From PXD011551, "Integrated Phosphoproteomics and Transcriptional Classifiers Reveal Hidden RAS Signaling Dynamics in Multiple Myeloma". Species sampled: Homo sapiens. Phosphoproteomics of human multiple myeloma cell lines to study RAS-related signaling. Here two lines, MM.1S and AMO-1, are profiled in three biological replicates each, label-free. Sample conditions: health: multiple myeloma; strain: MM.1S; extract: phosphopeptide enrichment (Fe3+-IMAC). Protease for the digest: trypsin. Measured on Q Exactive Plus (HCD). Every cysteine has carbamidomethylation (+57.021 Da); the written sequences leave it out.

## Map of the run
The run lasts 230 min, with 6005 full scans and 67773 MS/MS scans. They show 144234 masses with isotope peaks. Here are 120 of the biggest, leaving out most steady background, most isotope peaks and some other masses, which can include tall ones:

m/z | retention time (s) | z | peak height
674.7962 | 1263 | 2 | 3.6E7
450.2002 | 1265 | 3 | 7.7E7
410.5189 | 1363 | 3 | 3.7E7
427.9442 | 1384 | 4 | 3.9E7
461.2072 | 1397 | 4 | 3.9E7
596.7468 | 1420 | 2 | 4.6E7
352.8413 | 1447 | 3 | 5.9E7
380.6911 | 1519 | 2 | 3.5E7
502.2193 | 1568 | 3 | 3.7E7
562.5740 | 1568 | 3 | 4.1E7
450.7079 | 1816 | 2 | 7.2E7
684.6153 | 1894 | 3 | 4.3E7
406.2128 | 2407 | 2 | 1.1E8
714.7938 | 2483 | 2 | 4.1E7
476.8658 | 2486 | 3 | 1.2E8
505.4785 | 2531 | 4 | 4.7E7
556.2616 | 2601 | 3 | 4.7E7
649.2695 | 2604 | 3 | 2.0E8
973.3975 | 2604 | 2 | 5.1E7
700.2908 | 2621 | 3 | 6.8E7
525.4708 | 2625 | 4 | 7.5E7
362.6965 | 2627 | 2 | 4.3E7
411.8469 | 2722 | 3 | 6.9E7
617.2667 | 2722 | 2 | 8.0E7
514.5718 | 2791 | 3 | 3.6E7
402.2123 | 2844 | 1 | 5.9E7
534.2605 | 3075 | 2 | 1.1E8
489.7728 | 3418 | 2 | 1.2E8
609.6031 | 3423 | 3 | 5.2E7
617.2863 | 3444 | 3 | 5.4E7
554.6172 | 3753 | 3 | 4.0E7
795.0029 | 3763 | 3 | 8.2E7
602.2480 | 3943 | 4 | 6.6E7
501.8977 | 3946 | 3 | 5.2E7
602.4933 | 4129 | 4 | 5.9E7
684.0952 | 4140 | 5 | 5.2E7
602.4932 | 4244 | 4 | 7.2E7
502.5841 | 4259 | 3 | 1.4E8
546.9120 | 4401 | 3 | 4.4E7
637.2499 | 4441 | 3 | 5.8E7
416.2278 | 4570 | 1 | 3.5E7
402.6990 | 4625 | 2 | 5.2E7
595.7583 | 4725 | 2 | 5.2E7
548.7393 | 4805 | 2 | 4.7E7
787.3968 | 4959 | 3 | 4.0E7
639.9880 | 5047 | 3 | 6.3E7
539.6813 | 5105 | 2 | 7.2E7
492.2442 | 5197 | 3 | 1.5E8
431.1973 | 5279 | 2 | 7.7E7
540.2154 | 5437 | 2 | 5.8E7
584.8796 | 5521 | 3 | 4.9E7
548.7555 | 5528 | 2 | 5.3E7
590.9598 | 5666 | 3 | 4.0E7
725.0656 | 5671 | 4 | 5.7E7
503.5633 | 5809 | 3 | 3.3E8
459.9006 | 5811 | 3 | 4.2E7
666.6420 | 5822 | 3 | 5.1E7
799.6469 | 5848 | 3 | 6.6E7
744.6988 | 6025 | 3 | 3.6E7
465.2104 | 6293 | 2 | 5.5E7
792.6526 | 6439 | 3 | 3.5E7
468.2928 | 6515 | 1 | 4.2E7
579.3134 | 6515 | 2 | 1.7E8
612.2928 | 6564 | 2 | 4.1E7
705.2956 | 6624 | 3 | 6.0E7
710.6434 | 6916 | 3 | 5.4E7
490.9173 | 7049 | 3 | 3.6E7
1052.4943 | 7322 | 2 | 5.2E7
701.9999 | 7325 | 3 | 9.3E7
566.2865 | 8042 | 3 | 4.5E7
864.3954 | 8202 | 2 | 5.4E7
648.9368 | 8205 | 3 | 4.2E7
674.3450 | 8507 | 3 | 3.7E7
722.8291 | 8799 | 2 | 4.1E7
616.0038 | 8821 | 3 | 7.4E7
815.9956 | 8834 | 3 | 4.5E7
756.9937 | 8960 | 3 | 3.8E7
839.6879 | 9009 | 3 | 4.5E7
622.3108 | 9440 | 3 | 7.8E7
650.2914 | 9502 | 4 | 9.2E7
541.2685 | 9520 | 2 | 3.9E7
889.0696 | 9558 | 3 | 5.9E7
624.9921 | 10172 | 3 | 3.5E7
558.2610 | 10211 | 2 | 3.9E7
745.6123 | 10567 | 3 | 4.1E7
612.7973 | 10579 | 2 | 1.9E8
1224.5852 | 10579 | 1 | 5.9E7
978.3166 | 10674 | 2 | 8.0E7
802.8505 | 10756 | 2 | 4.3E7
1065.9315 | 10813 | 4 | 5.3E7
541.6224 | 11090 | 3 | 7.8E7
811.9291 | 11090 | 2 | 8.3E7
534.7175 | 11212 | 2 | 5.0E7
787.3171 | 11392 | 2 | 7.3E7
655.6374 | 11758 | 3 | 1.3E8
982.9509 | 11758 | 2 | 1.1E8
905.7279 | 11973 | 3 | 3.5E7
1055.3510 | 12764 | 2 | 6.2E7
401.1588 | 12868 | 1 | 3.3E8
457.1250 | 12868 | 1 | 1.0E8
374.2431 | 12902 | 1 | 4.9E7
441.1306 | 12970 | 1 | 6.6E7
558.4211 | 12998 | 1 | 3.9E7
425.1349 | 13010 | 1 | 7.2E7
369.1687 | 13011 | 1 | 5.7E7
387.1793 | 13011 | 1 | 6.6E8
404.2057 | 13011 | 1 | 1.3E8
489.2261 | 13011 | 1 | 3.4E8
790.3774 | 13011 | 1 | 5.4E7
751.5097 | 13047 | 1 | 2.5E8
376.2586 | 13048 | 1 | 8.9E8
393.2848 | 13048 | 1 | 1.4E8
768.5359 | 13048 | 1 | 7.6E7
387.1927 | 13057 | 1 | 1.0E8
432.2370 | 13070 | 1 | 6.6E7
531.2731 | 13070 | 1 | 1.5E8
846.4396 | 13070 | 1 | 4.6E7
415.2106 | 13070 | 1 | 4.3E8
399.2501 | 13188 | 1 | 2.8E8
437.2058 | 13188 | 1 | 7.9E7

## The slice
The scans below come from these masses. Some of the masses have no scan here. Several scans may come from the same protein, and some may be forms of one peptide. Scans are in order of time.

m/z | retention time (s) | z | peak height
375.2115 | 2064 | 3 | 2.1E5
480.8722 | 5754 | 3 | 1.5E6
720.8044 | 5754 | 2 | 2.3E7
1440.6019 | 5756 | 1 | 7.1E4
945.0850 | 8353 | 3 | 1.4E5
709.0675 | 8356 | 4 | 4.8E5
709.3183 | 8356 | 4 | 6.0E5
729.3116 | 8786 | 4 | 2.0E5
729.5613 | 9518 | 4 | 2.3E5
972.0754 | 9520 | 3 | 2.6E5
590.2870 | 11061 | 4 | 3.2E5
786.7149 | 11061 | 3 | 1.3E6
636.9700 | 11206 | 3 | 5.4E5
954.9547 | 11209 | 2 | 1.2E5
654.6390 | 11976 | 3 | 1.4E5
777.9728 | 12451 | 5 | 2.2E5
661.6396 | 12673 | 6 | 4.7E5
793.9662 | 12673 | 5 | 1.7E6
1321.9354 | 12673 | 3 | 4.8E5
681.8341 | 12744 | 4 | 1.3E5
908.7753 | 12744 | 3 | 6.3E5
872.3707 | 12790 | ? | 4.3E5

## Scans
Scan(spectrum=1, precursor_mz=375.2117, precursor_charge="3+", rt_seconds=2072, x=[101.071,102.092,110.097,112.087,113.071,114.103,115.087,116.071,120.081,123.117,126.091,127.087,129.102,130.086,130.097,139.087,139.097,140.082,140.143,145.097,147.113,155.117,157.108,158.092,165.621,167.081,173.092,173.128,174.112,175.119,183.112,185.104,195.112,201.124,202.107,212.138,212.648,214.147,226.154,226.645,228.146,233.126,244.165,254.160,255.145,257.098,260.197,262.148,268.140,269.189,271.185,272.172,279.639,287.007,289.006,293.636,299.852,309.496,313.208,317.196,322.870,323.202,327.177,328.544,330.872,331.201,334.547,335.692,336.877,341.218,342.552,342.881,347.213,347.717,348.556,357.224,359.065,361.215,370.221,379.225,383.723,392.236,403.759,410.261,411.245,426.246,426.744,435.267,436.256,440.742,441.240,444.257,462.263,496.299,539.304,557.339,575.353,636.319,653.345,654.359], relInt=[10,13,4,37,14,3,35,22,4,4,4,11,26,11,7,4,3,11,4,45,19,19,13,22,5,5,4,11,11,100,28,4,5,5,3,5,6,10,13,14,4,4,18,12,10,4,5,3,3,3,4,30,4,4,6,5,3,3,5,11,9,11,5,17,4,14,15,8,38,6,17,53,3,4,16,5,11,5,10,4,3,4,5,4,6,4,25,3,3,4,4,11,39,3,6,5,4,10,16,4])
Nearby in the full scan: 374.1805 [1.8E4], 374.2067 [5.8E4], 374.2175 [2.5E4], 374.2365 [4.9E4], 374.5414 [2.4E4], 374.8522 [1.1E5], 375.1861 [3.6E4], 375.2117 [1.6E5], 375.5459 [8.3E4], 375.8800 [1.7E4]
Assigned peaks: none made
Possible identities: no reliable match

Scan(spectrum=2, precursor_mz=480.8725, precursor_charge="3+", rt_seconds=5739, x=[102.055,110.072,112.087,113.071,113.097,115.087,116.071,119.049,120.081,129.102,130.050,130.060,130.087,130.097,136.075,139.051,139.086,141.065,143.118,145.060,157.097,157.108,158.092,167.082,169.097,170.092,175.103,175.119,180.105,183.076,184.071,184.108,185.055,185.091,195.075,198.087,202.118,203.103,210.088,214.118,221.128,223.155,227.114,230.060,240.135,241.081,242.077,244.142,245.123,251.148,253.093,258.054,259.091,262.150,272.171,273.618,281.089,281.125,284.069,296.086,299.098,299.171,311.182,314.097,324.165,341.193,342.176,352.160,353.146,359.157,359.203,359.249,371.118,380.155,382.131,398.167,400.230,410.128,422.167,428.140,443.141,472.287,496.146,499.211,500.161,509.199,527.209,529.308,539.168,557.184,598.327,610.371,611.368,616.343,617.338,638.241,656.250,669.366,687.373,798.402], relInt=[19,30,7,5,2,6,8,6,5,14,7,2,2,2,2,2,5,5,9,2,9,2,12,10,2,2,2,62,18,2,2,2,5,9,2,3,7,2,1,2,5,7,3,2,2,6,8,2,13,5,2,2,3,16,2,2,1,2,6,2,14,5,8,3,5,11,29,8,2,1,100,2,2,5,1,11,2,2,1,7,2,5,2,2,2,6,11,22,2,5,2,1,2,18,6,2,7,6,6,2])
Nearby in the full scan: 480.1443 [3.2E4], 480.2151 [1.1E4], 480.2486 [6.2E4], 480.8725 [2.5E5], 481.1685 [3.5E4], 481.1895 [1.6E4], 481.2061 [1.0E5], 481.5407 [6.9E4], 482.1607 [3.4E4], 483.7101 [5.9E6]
Assigned peaks:
* 175.119 = y1 +R
* 262.150 = y2 +S
* 359.203 = y3 +P
* 180.105 = y3^2
* 472.287 = y4 +I
* 529.308 = y5 +G
* 616.343 = y6 +S
* 687.373 = y7 +A
* 157.097 = b2 +VG
* 214.118 = b3 +G
* 496.146 = b5 +S(ph)D
* 157.108 = y1-H2O
* 158.092 = y1-NH3
* 244.142 = y2-H2O
* 245.123 = y2-NH3
* 341.193 = y3-H2O
* 342.176 = y3-NH3
* 598.327 = y6-H2O
* 669.366 = y7-H2O
* 798.402 = y8-H2O
* 139.086 = b2-H2O
* 398.167 = b5-H3PO4
* 527.209 = b6-H3PO4
* 656.250 = b7-H3PO4
* 129.102 = a2
* 145.060 = int(SG)
* 167.082 = int(PS-H2O)
* 185.091 = int(PS)
* 241.081 = int(EE-H2O)
* 259.091 = int(EE)
* 102.055 = imm E
* 112.087 = imm R-NH3
Possible identities:
1) VGGS(ph)DEEASGIPSR: near certain, 99%

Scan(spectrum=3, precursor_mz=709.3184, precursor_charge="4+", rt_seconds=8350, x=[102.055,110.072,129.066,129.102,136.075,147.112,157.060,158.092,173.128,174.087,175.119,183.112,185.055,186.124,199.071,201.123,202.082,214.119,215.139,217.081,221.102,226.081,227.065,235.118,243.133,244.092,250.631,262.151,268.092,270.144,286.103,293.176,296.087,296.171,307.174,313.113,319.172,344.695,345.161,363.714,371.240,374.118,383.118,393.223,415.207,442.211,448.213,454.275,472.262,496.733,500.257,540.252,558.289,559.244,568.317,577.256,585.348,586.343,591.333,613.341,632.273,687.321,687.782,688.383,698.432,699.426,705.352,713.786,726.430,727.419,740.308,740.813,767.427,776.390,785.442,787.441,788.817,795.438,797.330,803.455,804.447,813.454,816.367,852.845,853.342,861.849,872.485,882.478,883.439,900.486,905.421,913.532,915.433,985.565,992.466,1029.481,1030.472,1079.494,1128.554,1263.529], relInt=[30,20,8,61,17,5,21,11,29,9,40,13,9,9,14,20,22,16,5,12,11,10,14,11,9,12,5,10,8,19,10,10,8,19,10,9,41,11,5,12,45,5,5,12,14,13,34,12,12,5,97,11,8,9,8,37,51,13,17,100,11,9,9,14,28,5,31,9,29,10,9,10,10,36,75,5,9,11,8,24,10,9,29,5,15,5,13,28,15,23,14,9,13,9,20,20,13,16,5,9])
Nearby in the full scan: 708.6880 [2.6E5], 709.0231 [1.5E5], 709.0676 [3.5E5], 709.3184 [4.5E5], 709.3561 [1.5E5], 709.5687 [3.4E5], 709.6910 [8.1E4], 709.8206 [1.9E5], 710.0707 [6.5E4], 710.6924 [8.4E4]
Assigned peaks:
* 175.119 = y1 +R
* 262.151 = y2 +S
* 319.172 = y3 +G
* 448.213 = y4 +E
* 577.256 = y5 +E
* 705.352 = y6 +K
* 776.390 = y7 +A
* 905.421 = y8 +E
* 992.466 = y9 +S
* 496.733 = y9^2
* 1079.494 = y10 +S
* 540.252 = y10^2
* 158.092 = b3^2 +RAS
* 500.257 = b5 +QG
* 250.631 = b5^2
* 613.341 = b6 +L
* 307.174 = b6^2
* 726.430 = b7 +L
* 363.714 = b7^2
* 813.454 = b8 +S
* 900.486 = b9 +S
* 559.244 = y5-H2O
* 1263.529 = y12-H3PO4
* 632.273 = y12-H3PO4^2
* 740.308 = y14-H3PO4^2
* 797.330 = y15-H3PO4^2
* 861.849 = y16-H3PO4^2
* 795.438 = b8-H2O
* 882.478 = b9-H2O
* 472.262 = a5
* 585.348 = a6
* 698.432 = a7
* 102.055 = imm E
* 740.813 = y14-H3PO4^2 iso1
Possible identities:
1) RASQGLLSSIENSES(ph)DSSEAKEEGSR picked at isotope +1: very likely, 90%
2) RASQGLLSSIENS(ph)ESDSSEAKEEGSR picked at isotope +1: long shot, 10%

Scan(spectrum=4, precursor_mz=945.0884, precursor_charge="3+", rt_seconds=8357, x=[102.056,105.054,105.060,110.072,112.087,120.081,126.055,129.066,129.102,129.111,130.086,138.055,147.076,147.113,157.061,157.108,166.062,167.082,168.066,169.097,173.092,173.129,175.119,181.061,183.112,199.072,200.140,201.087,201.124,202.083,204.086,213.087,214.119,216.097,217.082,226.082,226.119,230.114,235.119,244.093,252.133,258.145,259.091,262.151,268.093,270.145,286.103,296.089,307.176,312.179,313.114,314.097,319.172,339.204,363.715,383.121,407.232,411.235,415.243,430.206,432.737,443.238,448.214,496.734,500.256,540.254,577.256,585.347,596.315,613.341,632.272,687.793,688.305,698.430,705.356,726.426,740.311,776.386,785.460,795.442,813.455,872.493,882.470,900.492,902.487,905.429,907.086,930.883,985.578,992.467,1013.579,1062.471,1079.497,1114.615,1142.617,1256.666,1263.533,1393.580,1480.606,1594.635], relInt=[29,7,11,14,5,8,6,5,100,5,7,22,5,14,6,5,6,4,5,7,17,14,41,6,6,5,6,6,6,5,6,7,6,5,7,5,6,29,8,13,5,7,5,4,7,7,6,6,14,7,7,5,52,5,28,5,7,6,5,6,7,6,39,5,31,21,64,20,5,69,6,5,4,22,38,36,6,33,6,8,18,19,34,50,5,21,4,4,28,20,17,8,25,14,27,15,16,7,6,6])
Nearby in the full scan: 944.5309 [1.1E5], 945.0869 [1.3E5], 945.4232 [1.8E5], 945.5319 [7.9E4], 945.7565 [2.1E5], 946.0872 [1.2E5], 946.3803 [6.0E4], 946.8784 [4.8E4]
Assigned peaks:
* 175.119 = y1 +R
* 262.151 = y2 +S
* 319.172 = y3 +G
* 448.214 = y4 +E
* 577.256 = y5 +E
* 705.356 = y6 +K
* 776.386 = y7 +A
* 905.429 = y8 +E
* 992.467 = y9 +S
* 496.734 = y9^2
* 1079.497 = y10 +S
* 540.254 = y10^2
* 443.238 = b4
* 500.256 = b5 +G
* 613.341 = b6 +L
* 307.176 = b6^2
* 726.426 = b7 +L
* 363.715 = b7^2
* 813.455 = b8 +S
* 407.232 = b8^2
* 900.492 = b9 +S
* 1013.579 = b10 +I
* 1142.617 = b11 +E
* 1256.666 = b12 +N
* 157.108 = y1-H2O
* 430.206 = y4-H2O
* 216.097 = y4-NH3^2
* 1062.471 = y10-NH3
* 1263.533 = y12-H3PO4
* 632.272 = y12-H3PO4^2
* 740.311 = y14-H3PO4^2
* 596.315 = b6-NH3
* 795.442 = b8-H2O
* 882.470 = b9-H2O
* 129.111 = a1
* 415.243 = a4
* 585.347 = a6
* 698.430 = a7
* 785.460 = a8
* 872.493 = a9
* 985.578 = a10
* 1114.615 = a11
* 173.092 = int(EA-CO)
* 173.129 = int(LS-CO)
* 183.112 = int(LS-H2O)
* 199.072 = int(SE-H2O)
* 200.140 = int(AK)
* 201.087 = int(EA)
* 201.124 = int(LS)
* 202.083 = int(NS)
* 217.082 = int(SE)
* 226.082 = int(EN-H2O)
* 244.093 = int(EN)
* 258.145 = int(KE)
* 259.091 = int(EE)
* 102.056 = imm E
* 112.087 = imm R-NH3
Possible identities:
1) RASQGLLSSIENSES(ph)DSSEAKEEGSR: very likely, 90%
2) RASQGLLSSIENS(ph)ESDSSEAKEEGSR: long shot, 5%

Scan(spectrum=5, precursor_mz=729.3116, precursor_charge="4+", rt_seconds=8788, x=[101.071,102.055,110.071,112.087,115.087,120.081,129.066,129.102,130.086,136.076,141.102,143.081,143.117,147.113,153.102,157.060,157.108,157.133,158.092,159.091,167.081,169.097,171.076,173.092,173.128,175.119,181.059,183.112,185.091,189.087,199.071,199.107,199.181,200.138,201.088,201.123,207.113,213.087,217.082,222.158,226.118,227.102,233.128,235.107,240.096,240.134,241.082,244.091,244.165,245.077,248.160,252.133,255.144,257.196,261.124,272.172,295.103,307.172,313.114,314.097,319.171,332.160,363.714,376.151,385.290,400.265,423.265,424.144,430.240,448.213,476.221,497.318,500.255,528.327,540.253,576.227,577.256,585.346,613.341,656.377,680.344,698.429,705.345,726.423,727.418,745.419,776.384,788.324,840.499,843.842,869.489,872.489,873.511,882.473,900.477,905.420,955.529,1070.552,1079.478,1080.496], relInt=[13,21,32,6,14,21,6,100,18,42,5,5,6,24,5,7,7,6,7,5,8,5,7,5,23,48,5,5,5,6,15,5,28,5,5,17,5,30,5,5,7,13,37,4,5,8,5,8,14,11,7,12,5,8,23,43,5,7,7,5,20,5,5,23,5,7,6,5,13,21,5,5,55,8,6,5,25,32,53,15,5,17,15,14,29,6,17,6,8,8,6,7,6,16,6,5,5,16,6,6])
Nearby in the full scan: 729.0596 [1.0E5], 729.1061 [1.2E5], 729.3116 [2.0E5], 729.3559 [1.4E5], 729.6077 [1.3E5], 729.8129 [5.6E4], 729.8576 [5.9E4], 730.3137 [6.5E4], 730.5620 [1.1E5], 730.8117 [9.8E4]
Assigned peaks:
* 175.119 = y1 +R
* 319.171 = y3 +GS
* 448.213 = y4 +E
* 577.256 = y5 +E
* 705.345 = y6 +K
* 776.384 = y7 +A
* 905.420 = y8 +E
* 1079.478 = y10 +SS
* 540.253 = y10^2
* 158.092 = b3^2 +RAS
* 500.255 = b5 +QG
* 613.341 = b6 +L
* 307.172 = b6^2
* 726.423 = b7 +L
* 363.714 = b7^2
* 900.477 = b9 +SS
* 157.108 = y1-H2O
* 882.473 = b9-H2O
* 585.346 = a6
* 698.429 = a7
* 872.489 = a9
* 101.071 = imm Q
* 102.055 = imm E
* 112.087 = imm R-NH3
Possible identities:
1) RASQGLLSSIENS(ph)ES(ph)DSSEAKEEGSR picked at isotope +1: long shot, 30%
2) RASQGLLSS(ph)IENS(ph)ESDSSEAKEEGSR picked at isotope +1: long shot, 20%
3) RASQGLLS(ph)SIENS(ph)ESDSSEAKEEGSR picked at isotope +1: long shot, 15%
4) RASQGLLSS(ph)IENSES(ph)DSSEAKEEGSR picked at isotope +1: long shot, 10%
5) another sequence or form: long shot, 25%

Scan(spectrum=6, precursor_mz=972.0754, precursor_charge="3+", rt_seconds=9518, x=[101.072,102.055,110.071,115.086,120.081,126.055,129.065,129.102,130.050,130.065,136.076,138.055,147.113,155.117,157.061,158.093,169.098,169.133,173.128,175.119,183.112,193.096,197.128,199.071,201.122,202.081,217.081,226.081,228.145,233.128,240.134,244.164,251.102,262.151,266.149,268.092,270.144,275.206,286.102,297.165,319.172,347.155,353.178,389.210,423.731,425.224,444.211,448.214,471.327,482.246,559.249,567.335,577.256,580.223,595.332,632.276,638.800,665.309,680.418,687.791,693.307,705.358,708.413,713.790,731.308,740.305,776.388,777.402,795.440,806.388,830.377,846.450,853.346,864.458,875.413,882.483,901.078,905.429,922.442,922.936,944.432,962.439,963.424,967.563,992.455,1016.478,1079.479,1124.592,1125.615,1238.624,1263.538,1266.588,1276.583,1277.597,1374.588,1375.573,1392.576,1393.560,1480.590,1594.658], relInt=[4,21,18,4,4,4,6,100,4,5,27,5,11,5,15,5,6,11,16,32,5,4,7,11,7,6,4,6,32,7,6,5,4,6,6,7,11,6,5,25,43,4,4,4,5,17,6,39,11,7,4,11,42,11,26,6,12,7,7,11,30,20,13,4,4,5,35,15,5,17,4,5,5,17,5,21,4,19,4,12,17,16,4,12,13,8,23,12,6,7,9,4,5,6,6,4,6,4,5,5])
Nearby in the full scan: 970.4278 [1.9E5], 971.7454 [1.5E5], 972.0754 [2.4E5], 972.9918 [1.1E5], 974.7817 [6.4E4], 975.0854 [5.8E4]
Assigned peaks:
* 175.119 = y1 +R
* 262.151 = y2 +S
* 319.172 = y3 +G
* 448.214 = y4 +E
* 577.256 = y5 +E
* 705.358 = y6 +K
* 353.178 = y6^2
* 776.388 = y7 +A
* 905.429 = y8 +E
* 992.455 = y9 +S
* 1079.479 = y10 +S
* 228.145 = b2 +RA
* 580.223 = b5 +S(ph)QG
* 693.307 = b6 +L
* 347.155 = b6^2
* 806.388 = b7 +L
* 158.093 = y1-NH3
* 559.249 = y5-H2O
* 444.211 = y8-H2O^2
* 1263.538 = y12-H3PO4
* 632.276 = y12-H3PO4^2
* 1392.576 = y13-H3PO4
* 740.305 = y14-H3PO4^2
* 297.165 = b3-H3PO4
* 425.224 = b4-H3PO4
* 482.246 = b5-H3PO4
* 595.332 = b6-H3PO4
* 708.413 = b7-H3PO4
* 795.440 = b8-H3PO4
* 875.413 = b8-H2O
* 882.483 = b9-H3PO4
* 962.439 = b9-H2O
* 963.424 = b9-NH3
* 1124.592 = b11-H3PO4
* 665.309 = a6
* 173.128 = int(LS-CO)
* 183.112 = int(LS-H2O)
* 199.071 = int(SE-H2O)
* 201.122 = int(LS)
* 202.081 = int(NS)
* 217.081 = int(SE)
* 101.072 = imm Q
* 102.055 = imm E
Possible identities:
1) RAS(ph)QGLLSSIENSES(ph)DSSEAKEEGSR picked at isotope +1: very likely, 95%

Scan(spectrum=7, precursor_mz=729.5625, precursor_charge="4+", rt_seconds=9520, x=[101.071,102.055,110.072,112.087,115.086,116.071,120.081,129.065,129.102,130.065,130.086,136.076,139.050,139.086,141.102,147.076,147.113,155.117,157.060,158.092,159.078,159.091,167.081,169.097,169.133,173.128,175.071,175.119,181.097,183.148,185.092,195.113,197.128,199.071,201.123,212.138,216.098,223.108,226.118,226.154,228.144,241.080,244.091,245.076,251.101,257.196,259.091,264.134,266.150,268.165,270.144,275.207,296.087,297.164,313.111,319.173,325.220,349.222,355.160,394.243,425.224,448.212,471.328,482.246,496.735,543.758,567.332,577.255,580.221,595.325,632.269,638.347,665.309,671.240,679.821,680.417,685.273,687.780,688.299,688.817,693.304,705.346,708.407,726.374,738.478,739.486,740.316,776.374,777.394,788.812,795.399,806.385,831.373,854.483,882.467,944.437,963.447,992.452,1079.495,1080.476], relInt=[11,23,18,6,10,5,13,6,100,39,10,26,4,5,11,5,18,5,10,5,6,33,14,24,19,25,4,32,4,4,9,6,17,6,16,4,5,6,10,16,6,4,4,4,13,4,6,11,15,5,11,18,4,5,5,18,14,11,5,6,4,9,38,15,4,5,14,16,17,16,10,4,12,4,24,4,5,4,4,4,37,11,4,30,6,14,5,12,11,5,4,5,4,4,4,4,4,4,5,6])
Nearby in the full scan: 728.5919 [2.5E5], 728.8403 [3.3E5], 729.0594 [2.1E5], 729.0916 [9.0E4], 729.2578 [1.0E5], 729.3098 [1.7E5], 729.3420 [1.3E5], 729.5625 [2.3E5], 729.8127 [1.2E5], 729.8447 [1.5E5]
Assigned peaks:
* 175.119 = y1 +R
* 319.173 = y3 +GS
* 448.212 = y4 +E
* 577.255 = y5 +E
* 705.346 = y6 +K
* 992.452 = y9 +SEA
* 496.735 = y9^2
* 1079.495 = y10 +S
* 228.144 = b2 +RA
* 580.221 = b5 +S(ph)QG
* 693.304 = b6 +L
* 806.385 = b7 +L
* 158.092 = y1-NH3
* 216.098 = y4-NH3^2
* 632.269 = y12-H3PO4^2
* 740.316 = y14-H3PO4^2
* 297.164 = b3-H3PO4
* 425.224 = b4-H3PO4
* 482.246 = b5-H3PO4
* 595.325 = b6-H3PO4
* 708.407 = b7-H3PO4
* 882.467 = b9-H3PO4
* 665.309 = a6
* 101.071 = imm Q
* 102.055 = imm E
* 112.087 = imm R-NH3
Possible identities:
1) RAS(ph)QGLLSSIENSES(ph)DSSEAKEEGSR picked at isotope +2: likely, 75%
2) RAS(ph)QGLLSSIENS(ph)ESDSSEAKEEGSR picked at isotope +2: long shot, 15%

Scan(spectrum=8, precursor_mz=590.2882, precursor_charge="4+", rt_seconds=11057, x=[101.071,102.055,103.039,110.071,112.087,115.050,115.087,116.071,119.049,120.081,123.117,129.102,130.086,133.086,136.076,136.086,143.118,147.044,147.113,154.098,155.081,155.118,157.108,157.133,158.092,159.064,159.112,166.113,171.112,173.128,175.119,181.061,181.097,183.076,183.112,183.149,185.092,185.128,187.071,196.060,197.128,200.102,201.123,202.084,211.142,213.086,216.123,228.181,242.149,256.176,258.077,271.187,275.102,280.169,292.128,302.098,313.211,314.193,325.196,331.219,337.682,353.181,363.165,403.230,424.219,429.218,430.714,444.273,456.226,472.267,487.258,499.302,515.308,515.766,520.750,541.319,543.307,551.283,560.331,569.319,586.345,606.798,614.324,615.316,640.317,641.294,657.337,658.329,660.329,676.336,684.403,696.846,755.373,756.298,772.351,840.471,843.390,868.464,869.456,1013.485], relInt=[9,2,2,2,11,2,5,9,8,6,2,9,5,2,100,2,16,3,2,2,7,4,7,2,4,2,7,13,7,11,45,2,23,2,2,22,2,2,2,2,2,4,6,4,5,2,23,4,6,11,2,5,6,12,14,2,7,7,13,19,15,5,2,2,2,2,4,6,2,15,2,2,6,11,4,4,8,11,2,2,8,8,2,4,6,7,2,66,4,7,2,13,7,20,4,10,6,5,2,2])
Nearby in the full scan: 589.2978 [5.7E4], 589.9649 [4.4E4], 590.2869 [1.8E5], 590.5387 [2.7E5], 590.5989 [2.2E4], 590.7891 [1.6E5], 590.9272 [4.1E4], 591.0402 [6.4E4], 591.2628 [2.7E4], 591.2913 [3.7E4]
Assigned peaks:
* 175.119 = y1 +R
* 331.219 = y2 +R
* 166.113 = y2^2
* 280.169 = y4^2 +ID
* 337.682 = y5^2 +D
* 430.714 = y7^2 +AD
* 487.258 = y8^2 +L
* 515.766 = y9^2 +G
* 551.283 = y10^2 +A
* 615.316 = y11^2 +Q
* 696.846 = y12^2 +Y
* 256.176 = b2 +RV
* 157.108 = y1-H2O
* 158.092 = y1-NH3
* 313.211 = y2-H2O
* 314.193 = y2-NH3
* 429.218 = y3-NH3
* 541.319 = y4-H2O
* 657.337 = y5-NH3
* 772.351 = y6-NH3
* 843.390 = y7-NH3
* 606.798 = y11-NH3^2
* 120.081 = b2-NH3^2
* 325.196 = b3-H3PO4
* 472.267 = b4-H3PO4
* 543.307 = b5-H3PO4
* 658.329 = b6-H3PO4
* 868.464 = b8-H3PO4
* 228.181 = a2
* 143.118 = int(GL-CO)
* 157.133 = int(LA-CO)
* 171.112 = int(GL)
* 183.149 = int(PI-CO)
* 185.092 = int(DP-CO)
* 185.128 = int(LA)
* 187.071 = int(AD)
* 200.102 = int(QA)
* 211.142 = int(PI)
* 213.086 = int(DP)
* 242.149 = int(AGL)
* 292.128 = int(YQ)
* 302.098 = int(ADD)
* 363.165 = int(YQA)
* 101.071 = imm Q
* 112.087 = imm R-NH3
* 136.076 = imm Y
Possible identities:
1) RVS(ph)FADPIYQAGLADDIDRR: near certain, 99%

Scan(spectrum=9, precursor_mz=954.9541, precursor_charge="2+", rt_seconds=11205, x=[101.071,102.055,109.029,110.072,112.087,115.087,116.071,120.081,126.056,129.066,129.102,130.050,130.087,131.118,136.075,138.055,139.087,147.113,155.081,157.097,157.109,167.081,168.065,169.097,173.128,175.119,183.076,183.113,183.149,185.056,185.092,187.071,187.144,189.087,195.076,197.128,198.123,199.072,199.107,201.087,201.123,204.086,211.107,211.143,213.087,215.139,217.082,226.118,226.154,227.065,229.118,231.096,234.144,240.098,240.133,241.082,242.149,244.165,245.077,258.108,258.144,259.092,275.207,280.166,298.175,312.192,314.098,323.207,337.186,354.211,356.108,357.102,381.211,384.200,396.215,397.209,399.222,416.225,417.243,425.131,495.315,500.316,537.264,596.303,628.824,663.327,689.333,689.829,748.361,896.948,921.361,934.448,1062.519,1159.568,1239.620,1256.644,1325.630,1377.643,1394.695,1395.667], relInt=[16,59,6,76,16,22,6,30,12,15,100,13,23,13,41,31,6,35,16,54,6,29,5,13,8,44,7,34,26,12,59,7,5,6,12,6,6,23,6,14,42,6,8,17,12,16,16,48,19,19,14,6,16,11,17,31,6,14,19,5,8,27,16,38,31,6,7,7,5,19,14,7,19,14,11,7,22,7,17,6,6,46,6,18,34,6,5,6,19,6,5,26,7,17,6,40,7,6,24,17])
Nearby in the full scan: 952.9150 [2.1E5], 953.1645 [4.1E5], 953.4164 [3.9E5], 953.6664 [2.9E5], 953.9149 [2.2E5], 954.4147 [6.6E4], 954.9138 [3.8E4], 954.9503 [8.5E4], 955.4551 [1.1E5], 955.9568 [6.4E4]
Assigned peaks:
* 175.119 = y1 +R
* 417.243 = y3 +IE
* 748.361 = y6 +MAE
* 934.448 = y7 +W
* 1062.519 = y8 +K
* 1256.644 = y10 +PP
* 628.824 = y10^2
* 185.092 = b2 +SP
* 298.175 = b3 +I
* 399.222 = b4 +T
* 157.109 = y1-H2O
* 1239.620 = y10-NH3
* 663.327 = y11-H3PO4^2
* 167.081 = b2-H2O
* 280.166 = b3-H2O
* 381.211 = b4-H2O
* 157.097 = a2
* 312.192 = int(PIT)
* 323.207 = int(PPK)
* 102.055 = imm E
* 112.087 = imm R-NH3
Possible identities:
1) SPITSS(ph)PPKWMAEIER: very likely, 90%
2) SPITS(ph)SPPKWMAEIER: long shot, 5%

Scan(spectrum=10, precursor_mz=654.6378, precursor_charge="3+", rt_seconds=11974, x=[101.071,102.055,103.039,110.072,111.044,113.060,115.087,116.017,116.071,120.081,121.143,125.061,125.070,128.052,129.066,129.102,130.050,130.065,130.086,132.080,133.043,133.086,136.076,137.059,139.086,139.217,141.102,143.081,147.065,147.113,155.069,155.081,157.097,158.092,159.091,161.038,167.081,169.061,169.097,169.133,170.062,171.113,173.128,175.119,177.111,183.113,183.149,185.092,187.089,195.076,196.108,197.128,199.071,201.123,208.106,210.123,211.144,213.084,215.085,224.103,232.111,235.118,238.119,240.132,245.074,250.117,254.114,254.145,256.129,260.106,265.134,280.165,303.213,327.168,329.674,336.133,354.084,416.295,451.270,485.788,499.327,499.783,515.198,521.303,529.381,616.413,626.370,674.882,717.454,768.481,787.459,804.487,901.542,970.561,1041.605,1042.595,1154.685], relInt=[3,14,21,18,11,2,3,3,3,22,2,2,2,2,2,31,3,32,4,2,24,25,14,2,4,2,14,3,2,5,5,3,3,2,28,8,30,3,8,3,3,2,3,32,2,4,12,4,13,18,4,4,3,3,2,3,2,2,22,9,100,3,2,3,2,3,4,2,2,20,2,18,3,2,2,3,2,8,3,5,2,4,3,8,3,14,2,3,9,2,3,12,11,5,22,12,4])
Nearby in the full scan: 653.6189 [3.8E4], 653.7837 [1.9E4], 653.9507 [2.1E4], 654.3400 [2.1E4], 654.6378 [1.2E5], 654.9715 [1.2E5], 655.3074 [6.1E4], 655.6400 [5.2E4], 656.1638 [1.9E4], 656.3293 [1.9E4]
Assigned peaks:
* 175.119 = y1 +R
* 303.213 = y2 +K
* 416.295 = y3 +L
* 529.381 = y4 +I
* 616.413 = y5 +S
* 717.454 = y6 +T
* 804.487 = y7 +S
* 901.542 = y8 +P
* 451.270 = y8^2
* 260.106 = b2 +CV
* 158.092 = y1-NH3
* 787.459 = y7-NH3
* 970.561 = y9-H3PO4
* 485.788 = y9-H3PO4^2
* 1041.605 = y10-H3PO4
* 521.303 = y10-H3PO4^2
* 1154.685 = y11-H3PO4
* 626.370 = y12-H3PO4^2
* 515.198 = b4-H3PO4
* 133.043 = a1
* 232.111 = a2
* 159.091 = imm W
Possible identities:
1) CVWS(ph)PLAS(ph)PSTSILKR: near certain, 99%

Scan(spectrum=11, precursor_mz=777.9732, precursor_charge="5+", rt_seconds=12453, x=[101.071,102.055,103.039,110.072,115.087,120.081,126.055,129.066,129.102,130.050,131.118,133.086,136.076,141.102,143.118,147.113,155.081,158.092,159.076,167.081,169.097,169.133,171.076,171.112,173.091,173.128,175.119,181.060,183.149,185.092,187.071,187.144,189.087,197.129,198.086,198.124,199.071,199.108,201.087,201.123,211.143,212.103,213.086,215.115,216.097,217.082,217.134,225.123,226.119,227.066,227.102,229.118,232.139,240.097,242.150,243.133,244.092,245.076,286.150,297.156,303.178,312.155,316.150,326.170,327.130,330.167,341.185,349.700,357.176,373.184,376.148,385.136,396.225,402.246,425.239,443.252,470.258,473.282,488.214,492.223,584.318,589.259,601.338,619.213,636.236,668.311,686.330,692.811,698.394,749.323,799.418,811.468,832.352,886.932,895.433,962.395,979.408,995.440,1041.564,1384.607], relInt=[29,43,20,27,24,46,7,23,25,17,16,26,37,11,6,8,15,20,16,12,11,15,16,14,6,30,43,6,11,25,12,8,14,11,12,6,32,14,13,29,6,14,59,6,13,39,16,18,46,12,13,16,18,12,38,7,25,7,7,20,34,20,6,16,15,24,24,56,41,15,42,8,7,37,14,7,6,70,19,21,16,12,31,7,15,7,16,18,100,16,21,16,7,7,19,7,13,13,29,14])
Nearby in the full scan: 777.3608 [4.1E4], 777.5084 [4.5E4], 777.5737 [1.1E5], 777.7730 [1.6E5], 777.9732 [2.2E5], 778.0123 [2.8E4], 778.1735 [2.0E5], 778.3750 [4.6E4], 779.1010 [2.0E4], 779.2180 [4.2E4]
Assigned peaks:
* 175.119 = y1 +R
* 232.139 = y2 +G
* 303.178 = y3 +A
* 402.246 = y4 +V
* 473.282 = y5 +A
* 601.338 = y6 +Q
* 698.394 = y7 +P
* 349.700 = y7^2
* 811.468 = y8 +L
* 1041.564 = y10 +TE
* 895.433 = y17^2
* 242.150 = b2 +LQ
* 357.176 = b3 +D
* 470.258 = b4 +I
* 686.330 = b6 +SE
* 799.418 = b7 +L
* 158.092 = y1-NH3
* 215.115 = y2-NH3
* 286.150 = y3-NH3
* 584.318 = y6-NH3
* 341.185 = y7-NH3^2
* 886.932 = y17-NH3^2
* 225.123 = b2-NH3
* 297.156 = int(PQA)
* 312.155 = int(ISE-H2O)
* 316.150 = int(DIS)
* 330.167 = int(ISE)
* 385.136 = int(PDGD)
* 396.225 = int(PQAV)
* 636.236 = int(PDGDHN)
* 101.071 = imm Q
* 102.055 = imm E
* 110.072 = imm H
Possible identities:
1) LQDISELLATGAGLS(ph)ESEAEPDGDHNITELPQAVAGR picked at isotope +2: long shot, 35%
2) LQDISELLATGAGLSES(ph)EAEPDGDHNITELPQAVAGR picked at isotope +2: long shot, 30%
3) LQDISELLAT(ph)GAGLSESEAEPDGDHNITELPQAVAGR picked at isotope +2: long shot, 25%

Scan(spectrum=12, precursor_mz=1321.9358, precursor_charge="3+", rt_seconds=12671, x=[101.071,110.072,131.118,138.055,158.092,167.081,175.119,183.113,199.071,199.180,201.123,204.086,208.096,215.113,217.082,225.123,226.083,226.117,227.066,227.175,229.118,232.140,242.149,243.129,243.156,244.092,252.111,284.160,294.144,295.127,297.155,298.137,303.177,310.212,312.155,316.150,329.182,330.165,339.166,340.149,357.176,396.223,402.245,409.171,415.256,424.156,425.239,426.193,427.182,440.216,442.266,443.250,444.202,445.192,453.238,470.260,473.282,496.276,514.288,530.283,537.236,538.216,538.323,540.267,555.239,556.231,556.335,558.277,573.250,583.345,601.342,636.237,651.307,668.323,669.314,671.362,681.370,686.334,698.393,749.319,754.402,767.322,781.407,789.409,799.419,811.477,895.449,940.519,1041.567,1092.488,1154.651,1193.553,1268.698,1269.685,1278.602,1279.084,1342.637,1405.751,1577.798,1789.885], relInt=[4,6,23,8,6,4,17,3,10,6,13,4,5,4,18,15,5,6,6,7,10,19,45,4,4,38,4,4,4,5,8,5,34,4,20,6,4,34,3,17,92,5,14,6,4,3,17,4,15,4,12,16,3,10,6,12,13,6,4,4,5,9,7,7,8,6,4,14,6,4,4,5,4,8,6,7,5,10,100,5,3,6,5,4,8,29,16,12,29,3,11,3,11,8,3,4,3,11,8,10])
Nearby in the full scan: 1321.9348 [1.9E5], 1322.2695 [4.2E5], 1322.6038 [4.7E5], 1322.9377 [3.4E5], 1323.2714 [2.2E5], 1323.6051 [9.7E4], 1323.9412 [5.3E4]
Assigned peaks:
* 175.119 = y1 +R
* 232.140 = y2 +G
* 303.177 = y3 +A
* 402.245 = y4 +V
* 473.282 = y5 +A
* 601.342 = y6 +Q
* 698.393 = y7 +P
* 811.477 = y8 +L
* 940.519 = y9 +E
* 1041.567 = y10 +T
* 1154.651 = y11 +I
* 1268.698 = y12 +N
* 1405.751 = y13 +H
* 1577.798 = y15 +GD
* 789.409 = y15^2
* 1789.885 = y17 +PD
* 895.449 = y17^2
* 242.149 = b2 +LQ
* 357.176 = b3 +D
* 470.260 = b4 +I
* 686.334 = b6 +SE
* 799.419 = b7 +L
* 158.092 = y1-NH3
* 215.113 = y2-NH3
* 681.370 = y7-NH3
* 225.123 = b2-NH3
* 339.166 = b3-H2O
* 340.149 = b3-NH3
* 453.238 = b4-NH3
* 540.267 = b5-NH3
* 668.323 = b6-H2O
* 669.314 = b6-NH3
* 781.407 = b7-H2O
* 329.182 = a3
* 442.266 = a4
* 183.113 = int(IS-H2O)
* 199.071 = int(SE-H2O)
* 199.180 = int(LL-CO)
* 201.123 = int(IS)
* 217.082 = int(SE)
* 226.117 = int(PQ)
* 227.175 = int(LL)
* 229.118 = int(DI)
* 244.092 = int(QD)
* 252.111 = int(HN)
* 297.155 = int(PQA)
* 298.137 = int(AEP)
* 312.155 = int(ISE-H2O)
* 316.150 = int(DIS)
* 330.165 = int(ISE)
* 396.223 = int(PQAV)
* 424.156 = int(GDHN)
* 427.182 = int(EAEP)
* 443.250 = int(ISEL)
* 445.192 = int(DISE)
* 636.237 = int(PDGDHN)
* 101.071 = imm Q
* 110.072 = imm H
Possible identities:
1) LQDISELLATGAGLS(ph)ES(ph)EAEPDGDHNITELPQAVAGR: long shot, 35%
2) LQDISELLAT(ph)GAGLS(ph)ESEAEPDGDHNITELPQAVAGR: long shot, 30%
3) LQDISELLAT(ph)GAGLSES(ph)EAEPDGDHNITELPQAVAGR: long shot, 30%

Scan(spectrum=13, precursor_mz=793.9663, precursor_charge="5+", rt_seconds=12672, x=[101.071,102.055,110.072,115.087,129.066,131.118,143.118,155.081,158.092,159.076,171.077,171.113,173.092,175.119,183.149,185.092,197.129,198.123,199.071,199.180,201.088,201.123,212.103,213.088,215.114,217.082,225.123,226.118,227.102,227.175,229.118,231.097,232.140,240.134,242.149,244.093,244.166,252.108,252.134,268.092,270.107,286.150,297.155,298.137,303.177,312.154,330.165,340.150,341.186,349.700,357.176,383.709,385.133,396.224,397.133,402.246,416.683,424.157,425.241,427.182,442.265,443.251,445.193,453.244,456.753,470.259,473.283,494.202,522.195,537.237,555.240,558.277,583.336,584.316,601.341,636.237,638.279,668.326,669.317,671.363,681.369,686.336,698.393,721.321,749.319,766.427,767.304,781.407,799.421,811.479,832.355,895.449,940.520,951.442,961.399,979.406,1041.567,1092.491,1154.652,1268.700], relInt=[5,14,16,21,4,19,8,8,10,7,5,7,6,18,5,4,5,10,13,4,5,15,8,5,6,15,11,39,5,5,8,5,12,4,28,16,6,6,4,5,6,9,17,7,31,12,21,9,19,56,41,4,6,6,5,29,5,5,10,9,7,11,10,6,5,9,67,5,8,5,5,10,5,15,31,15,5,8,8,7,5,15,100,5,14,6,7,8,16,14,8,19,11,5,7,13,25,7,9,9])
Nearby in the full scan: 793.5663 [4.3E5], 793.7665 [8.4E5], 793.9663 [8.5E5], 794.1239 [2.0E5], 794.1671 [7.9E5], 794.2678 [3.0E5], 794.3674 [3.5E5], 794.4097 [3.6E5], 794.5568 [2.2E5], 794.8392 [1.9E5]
Assigned peaks:
* 175.119 = y1 +R
* 232.140 = y2 +G
* 303.177 = y3 +A
* 402.246 = y4 +V
* 473.283 = y5 +A
* 601.341 = y6 +Q
* 698.393 = y7 +P
* 349.700 = y7^2
* 811.479 = y8 +L
* 940.520 = y9 +E
* 1041.567 = y10 +T
* 1154.652 = y11 +I
* 1268.700 = y12 +N
* 895.449 = y17^2
* 242.149 = b2 +LQ
* 357.176 = b3 +D
* 470.259 = b4 +I
* 686.336 = b6 +SE
* 799.421 = b7 +L
* 158.092 = y1-NH3
* 215.114 = y2-NH3
* 286.150 = y3-NH3
* 584.316 = y6-NH3
* 681.369 = y7-NH3
* 341.186 = y7-NH3^2
* 225.123 = b2-NH3
* 340.150 = b3-NH3
* 668.326 = b6-H2O
* 781.407 = b7-H2O
* 442.265 = a4
* 129.066 = int(GA)
* 143.118 = int(GL-CO)
* 155.081 = int(AT-H2O)
* 159.076 = int(TG)
* 171.113 = int(GL)
* 173.092 = int(AT)
* 185.092 = int(PD-CO)
* 198.123 = int(PQ-CO)
* 199.071 = int(SE-H2O)
* 199.180 = int(LL-CO)
* 201.088 = int(EA)
* 201.123 = int(IS)
* 213.088 = int(PD)
* 217.082 = int(SE)
* 226.118 = int(PQ)
* 227.102 = int(EP)
* 227.175 = int(LL)
* 229.118 = int(DI)
* 231.097 = int(TE)
* 244.093 = int(QD)
* 252.108 = int(HN)
* 270.107 = int(PDG)
* 297.155 = int(PQA)
* 298.137 = int(AEP)
* 312.154 = int(ISE-H2O)
* 330.165 = int(ISE)
* 385.133 = int(PDGD)
* 396.224 = int(PQAV)
* 424.157 = int(GDHN)
* 427.182 = int(EAEP)
* 443.251 = int(ISEL)
* 445.193 = int(DISE)
* 522.195 = int(PDGDH)
* 636.237 = int(PDGDHN)
* 101.071 = imm Q
* 102.055 = imm E
* 110.072 = imm H
Possible identities:
1) LQDISELLATGAGLS(ph)ES(ph)EAEPDGDHNITELPQAVAGR picked at isotope +2: toss-up, 45%
2) LQDISELLAT(ph)GAGLS(ph)ESEAEPDGDHNITELPQAVAGR picked at isotope +2: long shot, 30%
3) LQDISELLAT(ph)GAGLSES(ph)EAEPDGDHNITELPQAVAGR picked at isotope +2: long shot, 25%

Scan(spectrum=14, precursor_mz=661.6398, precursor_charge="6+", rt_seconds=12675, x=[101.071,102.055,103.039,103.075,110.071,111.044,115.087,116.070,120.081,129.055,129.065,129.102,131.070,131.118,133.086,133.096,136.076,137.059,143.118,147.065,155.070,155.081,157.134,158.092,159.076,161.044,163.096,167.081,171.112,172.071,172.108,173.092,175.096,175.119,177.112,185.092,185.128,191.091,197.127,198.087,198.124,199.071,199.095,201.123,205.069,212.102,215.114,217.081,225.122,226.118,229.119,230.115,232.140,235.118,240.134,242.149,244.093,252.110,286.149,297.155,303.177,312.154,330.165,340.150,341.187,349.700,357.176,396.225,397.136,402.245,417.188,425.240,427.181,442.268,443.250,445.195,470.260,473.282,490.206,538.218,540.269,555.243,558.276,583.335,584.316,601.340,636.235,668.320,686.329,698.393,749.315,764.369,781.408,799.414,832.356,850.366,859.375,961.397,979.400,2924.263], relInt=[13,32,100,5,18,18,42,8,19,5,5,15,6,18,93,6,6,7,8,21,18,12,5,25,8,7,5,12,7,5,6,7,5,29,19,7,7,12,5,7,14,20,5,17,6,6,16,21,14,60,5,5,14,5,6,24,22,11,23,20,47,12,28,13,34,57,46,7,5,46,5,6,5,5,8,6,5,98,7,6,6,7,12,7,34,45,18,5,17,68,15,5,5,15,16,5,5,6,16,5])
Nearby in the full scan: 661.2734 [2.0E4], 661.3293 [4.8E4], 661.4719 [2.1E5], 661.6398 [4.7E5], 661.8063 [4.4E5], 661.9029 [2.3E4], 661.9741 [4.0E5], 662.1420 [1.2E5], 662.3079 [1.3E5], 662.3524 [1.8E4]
Assigned peaks:
* 175.119 = y1 +R
* 232.140 = y2 +G
* 303.177 = y3 +A
* 402.245 = y4 +V
* 473.282 = y5 +A
* 601.340 = y6 +Q
* 698.393 = y7 +P
* 349.700 = y7^2
* 242.149 = b2 +LQ
* 357.176 = b3 +D
* 470.260 = b4 +I
* 686.329 = b6 +SE
* 799.414 = b7 +L
* 158.092 = y1-NH3
* 215.114 = y2-NH3
* 286.149 = y3-NH3
* 584.316 = y6-NH3
* 341.187 = y7-NH3^2
* 225.122 = b2-NH3
* 340.150 = b3-NH3
* 540.269 = b5-NH3
* 668.320 = b6-H2O
* 781.408 = b7-H2O
* 442.268 = a4
* 129.065 = int(GA)
* 143.118 = int(GL-CO)
* 155.081 = int(AT-H2O)
* 157.134 = int(LA-CO)
* 159.076 = int(TG)
* 171.112 = int(GL)
* 173.092 = int(AT)
* 185.128 = int(LA)
* 198.124 = int(PQ-CO)
* 199.071 = int(SE-H2O)
* 201.123 = int(IS)
* 212.102 = int(ATG-H2O)
* 217.081 = int(SE)
* 226.118 = int(PQ)
* 229.119 = int(DI)
* 230.115 = int(ATG)
* 244.093 = int(QD)
* 252.110 = int(HN)
* 297.155 = int(PQA)
* 312.154 = int(ISE-H2O)
* 330.165 = int(ISE)
* 396.225 = int(PQAV)
* 427.181 = int(EAEP)
* 443.250 = int(ISEL)
* 445.195 = int(DISE)
* 636.235 = int(PDGDHN)
* 101.071 = imm Q
* 102.055 = imm E
* 110.071 = imm H
Possible identities:
1) LQDISELLATGAGLS(ph)ES(ph)EAEPDGDHNITELPQAVAGR picked at isotope +1: long shot, 20%
2) LQDISELLAT(ph)GAGLS(ph)ESEAEPDGDHNITELPQAVAGR picked at isotope +1: long shot, 20%
3) LQDISELLAT(ph)GAGLSES(ph)EAEPDGDHNITELPQAVAGR picked at isotope +1: long shot, 15%
4) LQDISELLATGAGLS(ph)ESEAEPDGDHNIT(ph)ELPQAVAGR picked at isotope +1: long shot, 10%
5) another sequence or form: long shot, 35%

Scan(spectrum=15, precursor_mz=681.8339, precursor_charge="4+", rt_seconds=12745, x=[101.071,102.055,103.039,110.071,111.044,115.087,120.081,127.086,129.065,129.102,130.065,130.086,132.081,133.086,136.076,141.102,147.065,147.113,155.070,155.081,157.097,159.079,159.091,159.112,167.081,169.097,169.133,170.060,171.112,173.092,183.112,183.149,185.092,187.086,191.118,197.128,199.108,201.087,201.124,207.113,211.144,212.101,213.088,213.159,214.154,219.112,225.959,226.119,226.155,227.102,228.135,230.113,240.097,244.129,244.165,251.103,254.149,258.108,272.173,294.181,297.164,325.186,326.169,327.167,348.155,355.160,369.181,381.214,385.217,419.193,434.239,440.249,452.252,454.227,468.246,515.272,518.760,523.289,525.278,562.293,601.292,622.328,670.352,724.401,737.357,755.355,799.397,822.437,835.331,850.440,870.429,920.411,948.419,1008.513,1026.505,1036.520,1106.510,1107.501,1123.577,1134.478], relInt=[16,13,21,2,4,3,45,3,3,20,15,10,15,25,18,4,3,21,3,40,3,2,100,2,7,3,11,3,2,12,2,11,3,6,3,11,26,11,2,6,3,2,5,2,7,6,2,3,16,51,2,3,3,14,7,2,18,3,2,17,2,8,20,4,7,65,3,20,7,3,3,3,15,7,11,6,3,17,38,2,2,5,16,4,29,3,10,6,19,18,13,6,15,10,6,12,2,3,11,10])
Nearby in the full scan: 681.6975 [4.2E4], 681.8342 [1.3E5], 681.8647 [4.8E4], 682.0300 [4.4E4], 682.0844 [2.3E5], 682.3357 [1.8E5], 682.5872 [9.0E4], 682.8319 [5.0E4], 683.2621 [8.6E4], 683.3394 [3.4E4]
Assigned peaks:
* 147.113 = y1 +K
* 294.181 = y2 +F
* 381.214 = y3 +S
* 452.252 = y4 +A
* 523.289 = y5 +A
* 670.352 = y6 +F
* 799.397 = y7 +E
* 870.429 = y8 +A
* 1123.577 = y11 +PGV
* 562.293 = y11^2
* 385.217 = b3 +LDR
* 835.331 = b7
* 948.419 = b8 +L
* 129.102 = y1-H2O
* 130.086 = y1-NH3
* 434.239 = y4-H2O
* 327.167 = y6-NH3^2
* 1008.513 = y10-H2O
* 525.278 = b5-H3PO4
* 622.328 = b6-H3PO4
* 737.357 = b7-H3PO4
* 369.181 = b7-H3PO4^2
* 850.440 = b8-H3PO4
* 1036.520 = b9-H3PO4
* 518.760 = b9-H3PO4^2
* 201.124 = a2
* 127.086 = int(PG-CO)
* 155.081 = int(PG)
* 157.097 = int(GV)
* 171.112 = int(VA)
* 173.092 = int(AE-CO)
* 183.149 = int(LP-CO)
* 185.092 = int(PD-CO)
* 191.118 = int(FA-CO)
* 199.108 = int(PE-CO)
* 201.087 = int(AE)
* 211.144 = int(LP)
* 212.101 = int(AAS-H2O)
* 213.088 = int(PD)
* 219.112 = int(FA)
* 227.102 = int(PE)
* 228.135 = int(GVA)
* 230.113 = int(AAS)
* 240.097 = int(EQ-H2O)
* 254.149 = int(PGV)
* 258.108 = int(EQ)
* 325.186 = int(PGVA)
* 326.169 = int(PDL)
* 348.155 = int(AEF)
* 355.160 = int(PEQ)
* 419.193 = int(AEFA)
* 454.227 = int(PGVAE)
* 468.246 = int(PEQL)
* 101.071 = imm Q
* 102.055 = imm E
* 120.081 = imm F
* 159.091 = imm W
Possible identities:
1) LDRAS(ph)PDLWPEQLPGVAEFAASFK: near certain, 99%

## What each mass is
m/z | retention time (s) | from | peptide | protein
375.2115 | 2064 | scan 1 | unknown | -
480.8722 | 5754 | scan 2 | VGGS(ph)DEEASGIPSR | PPAN
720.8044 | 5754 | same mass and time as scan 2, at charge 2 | VGGS(ph)DEEASGIPSR | PPAN
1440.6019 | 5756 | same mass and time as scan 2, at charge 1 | VGGS(ph)DEEASGIPSR | PPAN
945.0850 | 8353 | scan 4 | RASQGLLSSIENSES(ph)DSSEAKEEGSR (site uncertain) | RIF1
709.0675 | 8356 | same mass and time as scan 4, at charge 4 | RASQGLLSSIENSES(ph)DSSEAKEEGSR (site uncertain) | RIF1
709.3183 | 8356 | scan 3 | RASQGLLSSIENSES(ph)DSSEAKEEGSR picked at isotope +1 (site uncertain) | RIF1
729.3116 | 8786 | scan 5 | RASQGLLSSIENS(ph)ES(ph)DSSEAKEEGSR picked at isotope +1 (only a guess) | RIF1, if the peptide is right
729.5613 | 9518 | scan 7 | RAS(ph)QGLLSSIENSES(ph)DSSEAKEEGSR picked at isotope +2 (site uncertain) | RIF1
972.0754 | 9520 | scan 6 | RAS(ph)QGLLSSIENSES(ph)DSSEAKEEGSR picked at isotope +1 | RIF1
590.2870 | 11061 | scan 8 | RVS(ph)FADPIYQAGLADDIDRR | RIF1
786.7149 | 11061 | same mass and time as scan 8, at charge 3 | RVS(ph)FADPIYQAGLADDIDRR | RIF1
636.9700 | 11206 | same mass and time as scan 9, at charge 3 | SPITSS(ph)PPKWMAEIER (site uncertain) | LIN52
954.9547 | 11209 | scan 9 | SPITSS(ph)PPKWMAEIER (site uncertain) | LIN52
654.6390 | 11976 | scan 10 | CVWS(ph)PLAS(ph)PSTSILKR | RIF1
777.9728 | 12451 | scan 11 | LQDISELLATGAGLS(ph)ESEAEPDGDHNITELPQAVAGR picked at isotope +2 (site uncertain) | PPAN
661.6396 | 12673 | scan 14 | LQDISELLATGAGLS(ph)ES(ph)EAEPDGDHNITELPQAVAGR picked at isotope +1 (only a guess) | PPAN, if the peptide is right
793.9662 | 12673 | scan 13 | LQDISELLATGAGLS(ph)ES(ph)EAEPDGDHNITELPQAVAGR picked at isotope +2 (site uncertain) | PPAN
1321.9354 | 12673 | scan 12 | LQDISELLATGAGLS(ph)ES(ph)EAEPDGDHNITELPQAVAGR (site uncertain) | PPAN
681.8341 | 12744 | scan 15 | LDRAS(ph)PDLWPEQLPGVAEFAASFK | LIN52
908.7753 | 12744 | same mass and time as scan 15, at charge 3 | LDRAS(ph)PDLWPEQLPGVAEFAASFK | LIN52
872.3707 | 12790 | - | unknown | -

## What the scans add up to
- Scans 2, 11, 12 and 13: 2 peptides of Suppressor of SWI4 1 homolog (PPAN, Q9NQ55). These scans cover residues 224-260 and 356-369 of its 473 residues. Scan 14 may belong here too.
- Scans 3, 4, 6, 7, 8 and 10: 3 peptides of Telomere-associated protein RIF1 (RIF1, Q5UIP0). These scans cover residues 1540-1565, 2169-2184 and 2203-2222 of its 2472 residues. Scan 5 may belong here too.
- Scans 9 and 15: 2 peptides of Protein lin-52 homolog (LIN52, Q52LA3). These scans cover residues 24-63 of its 116 residues.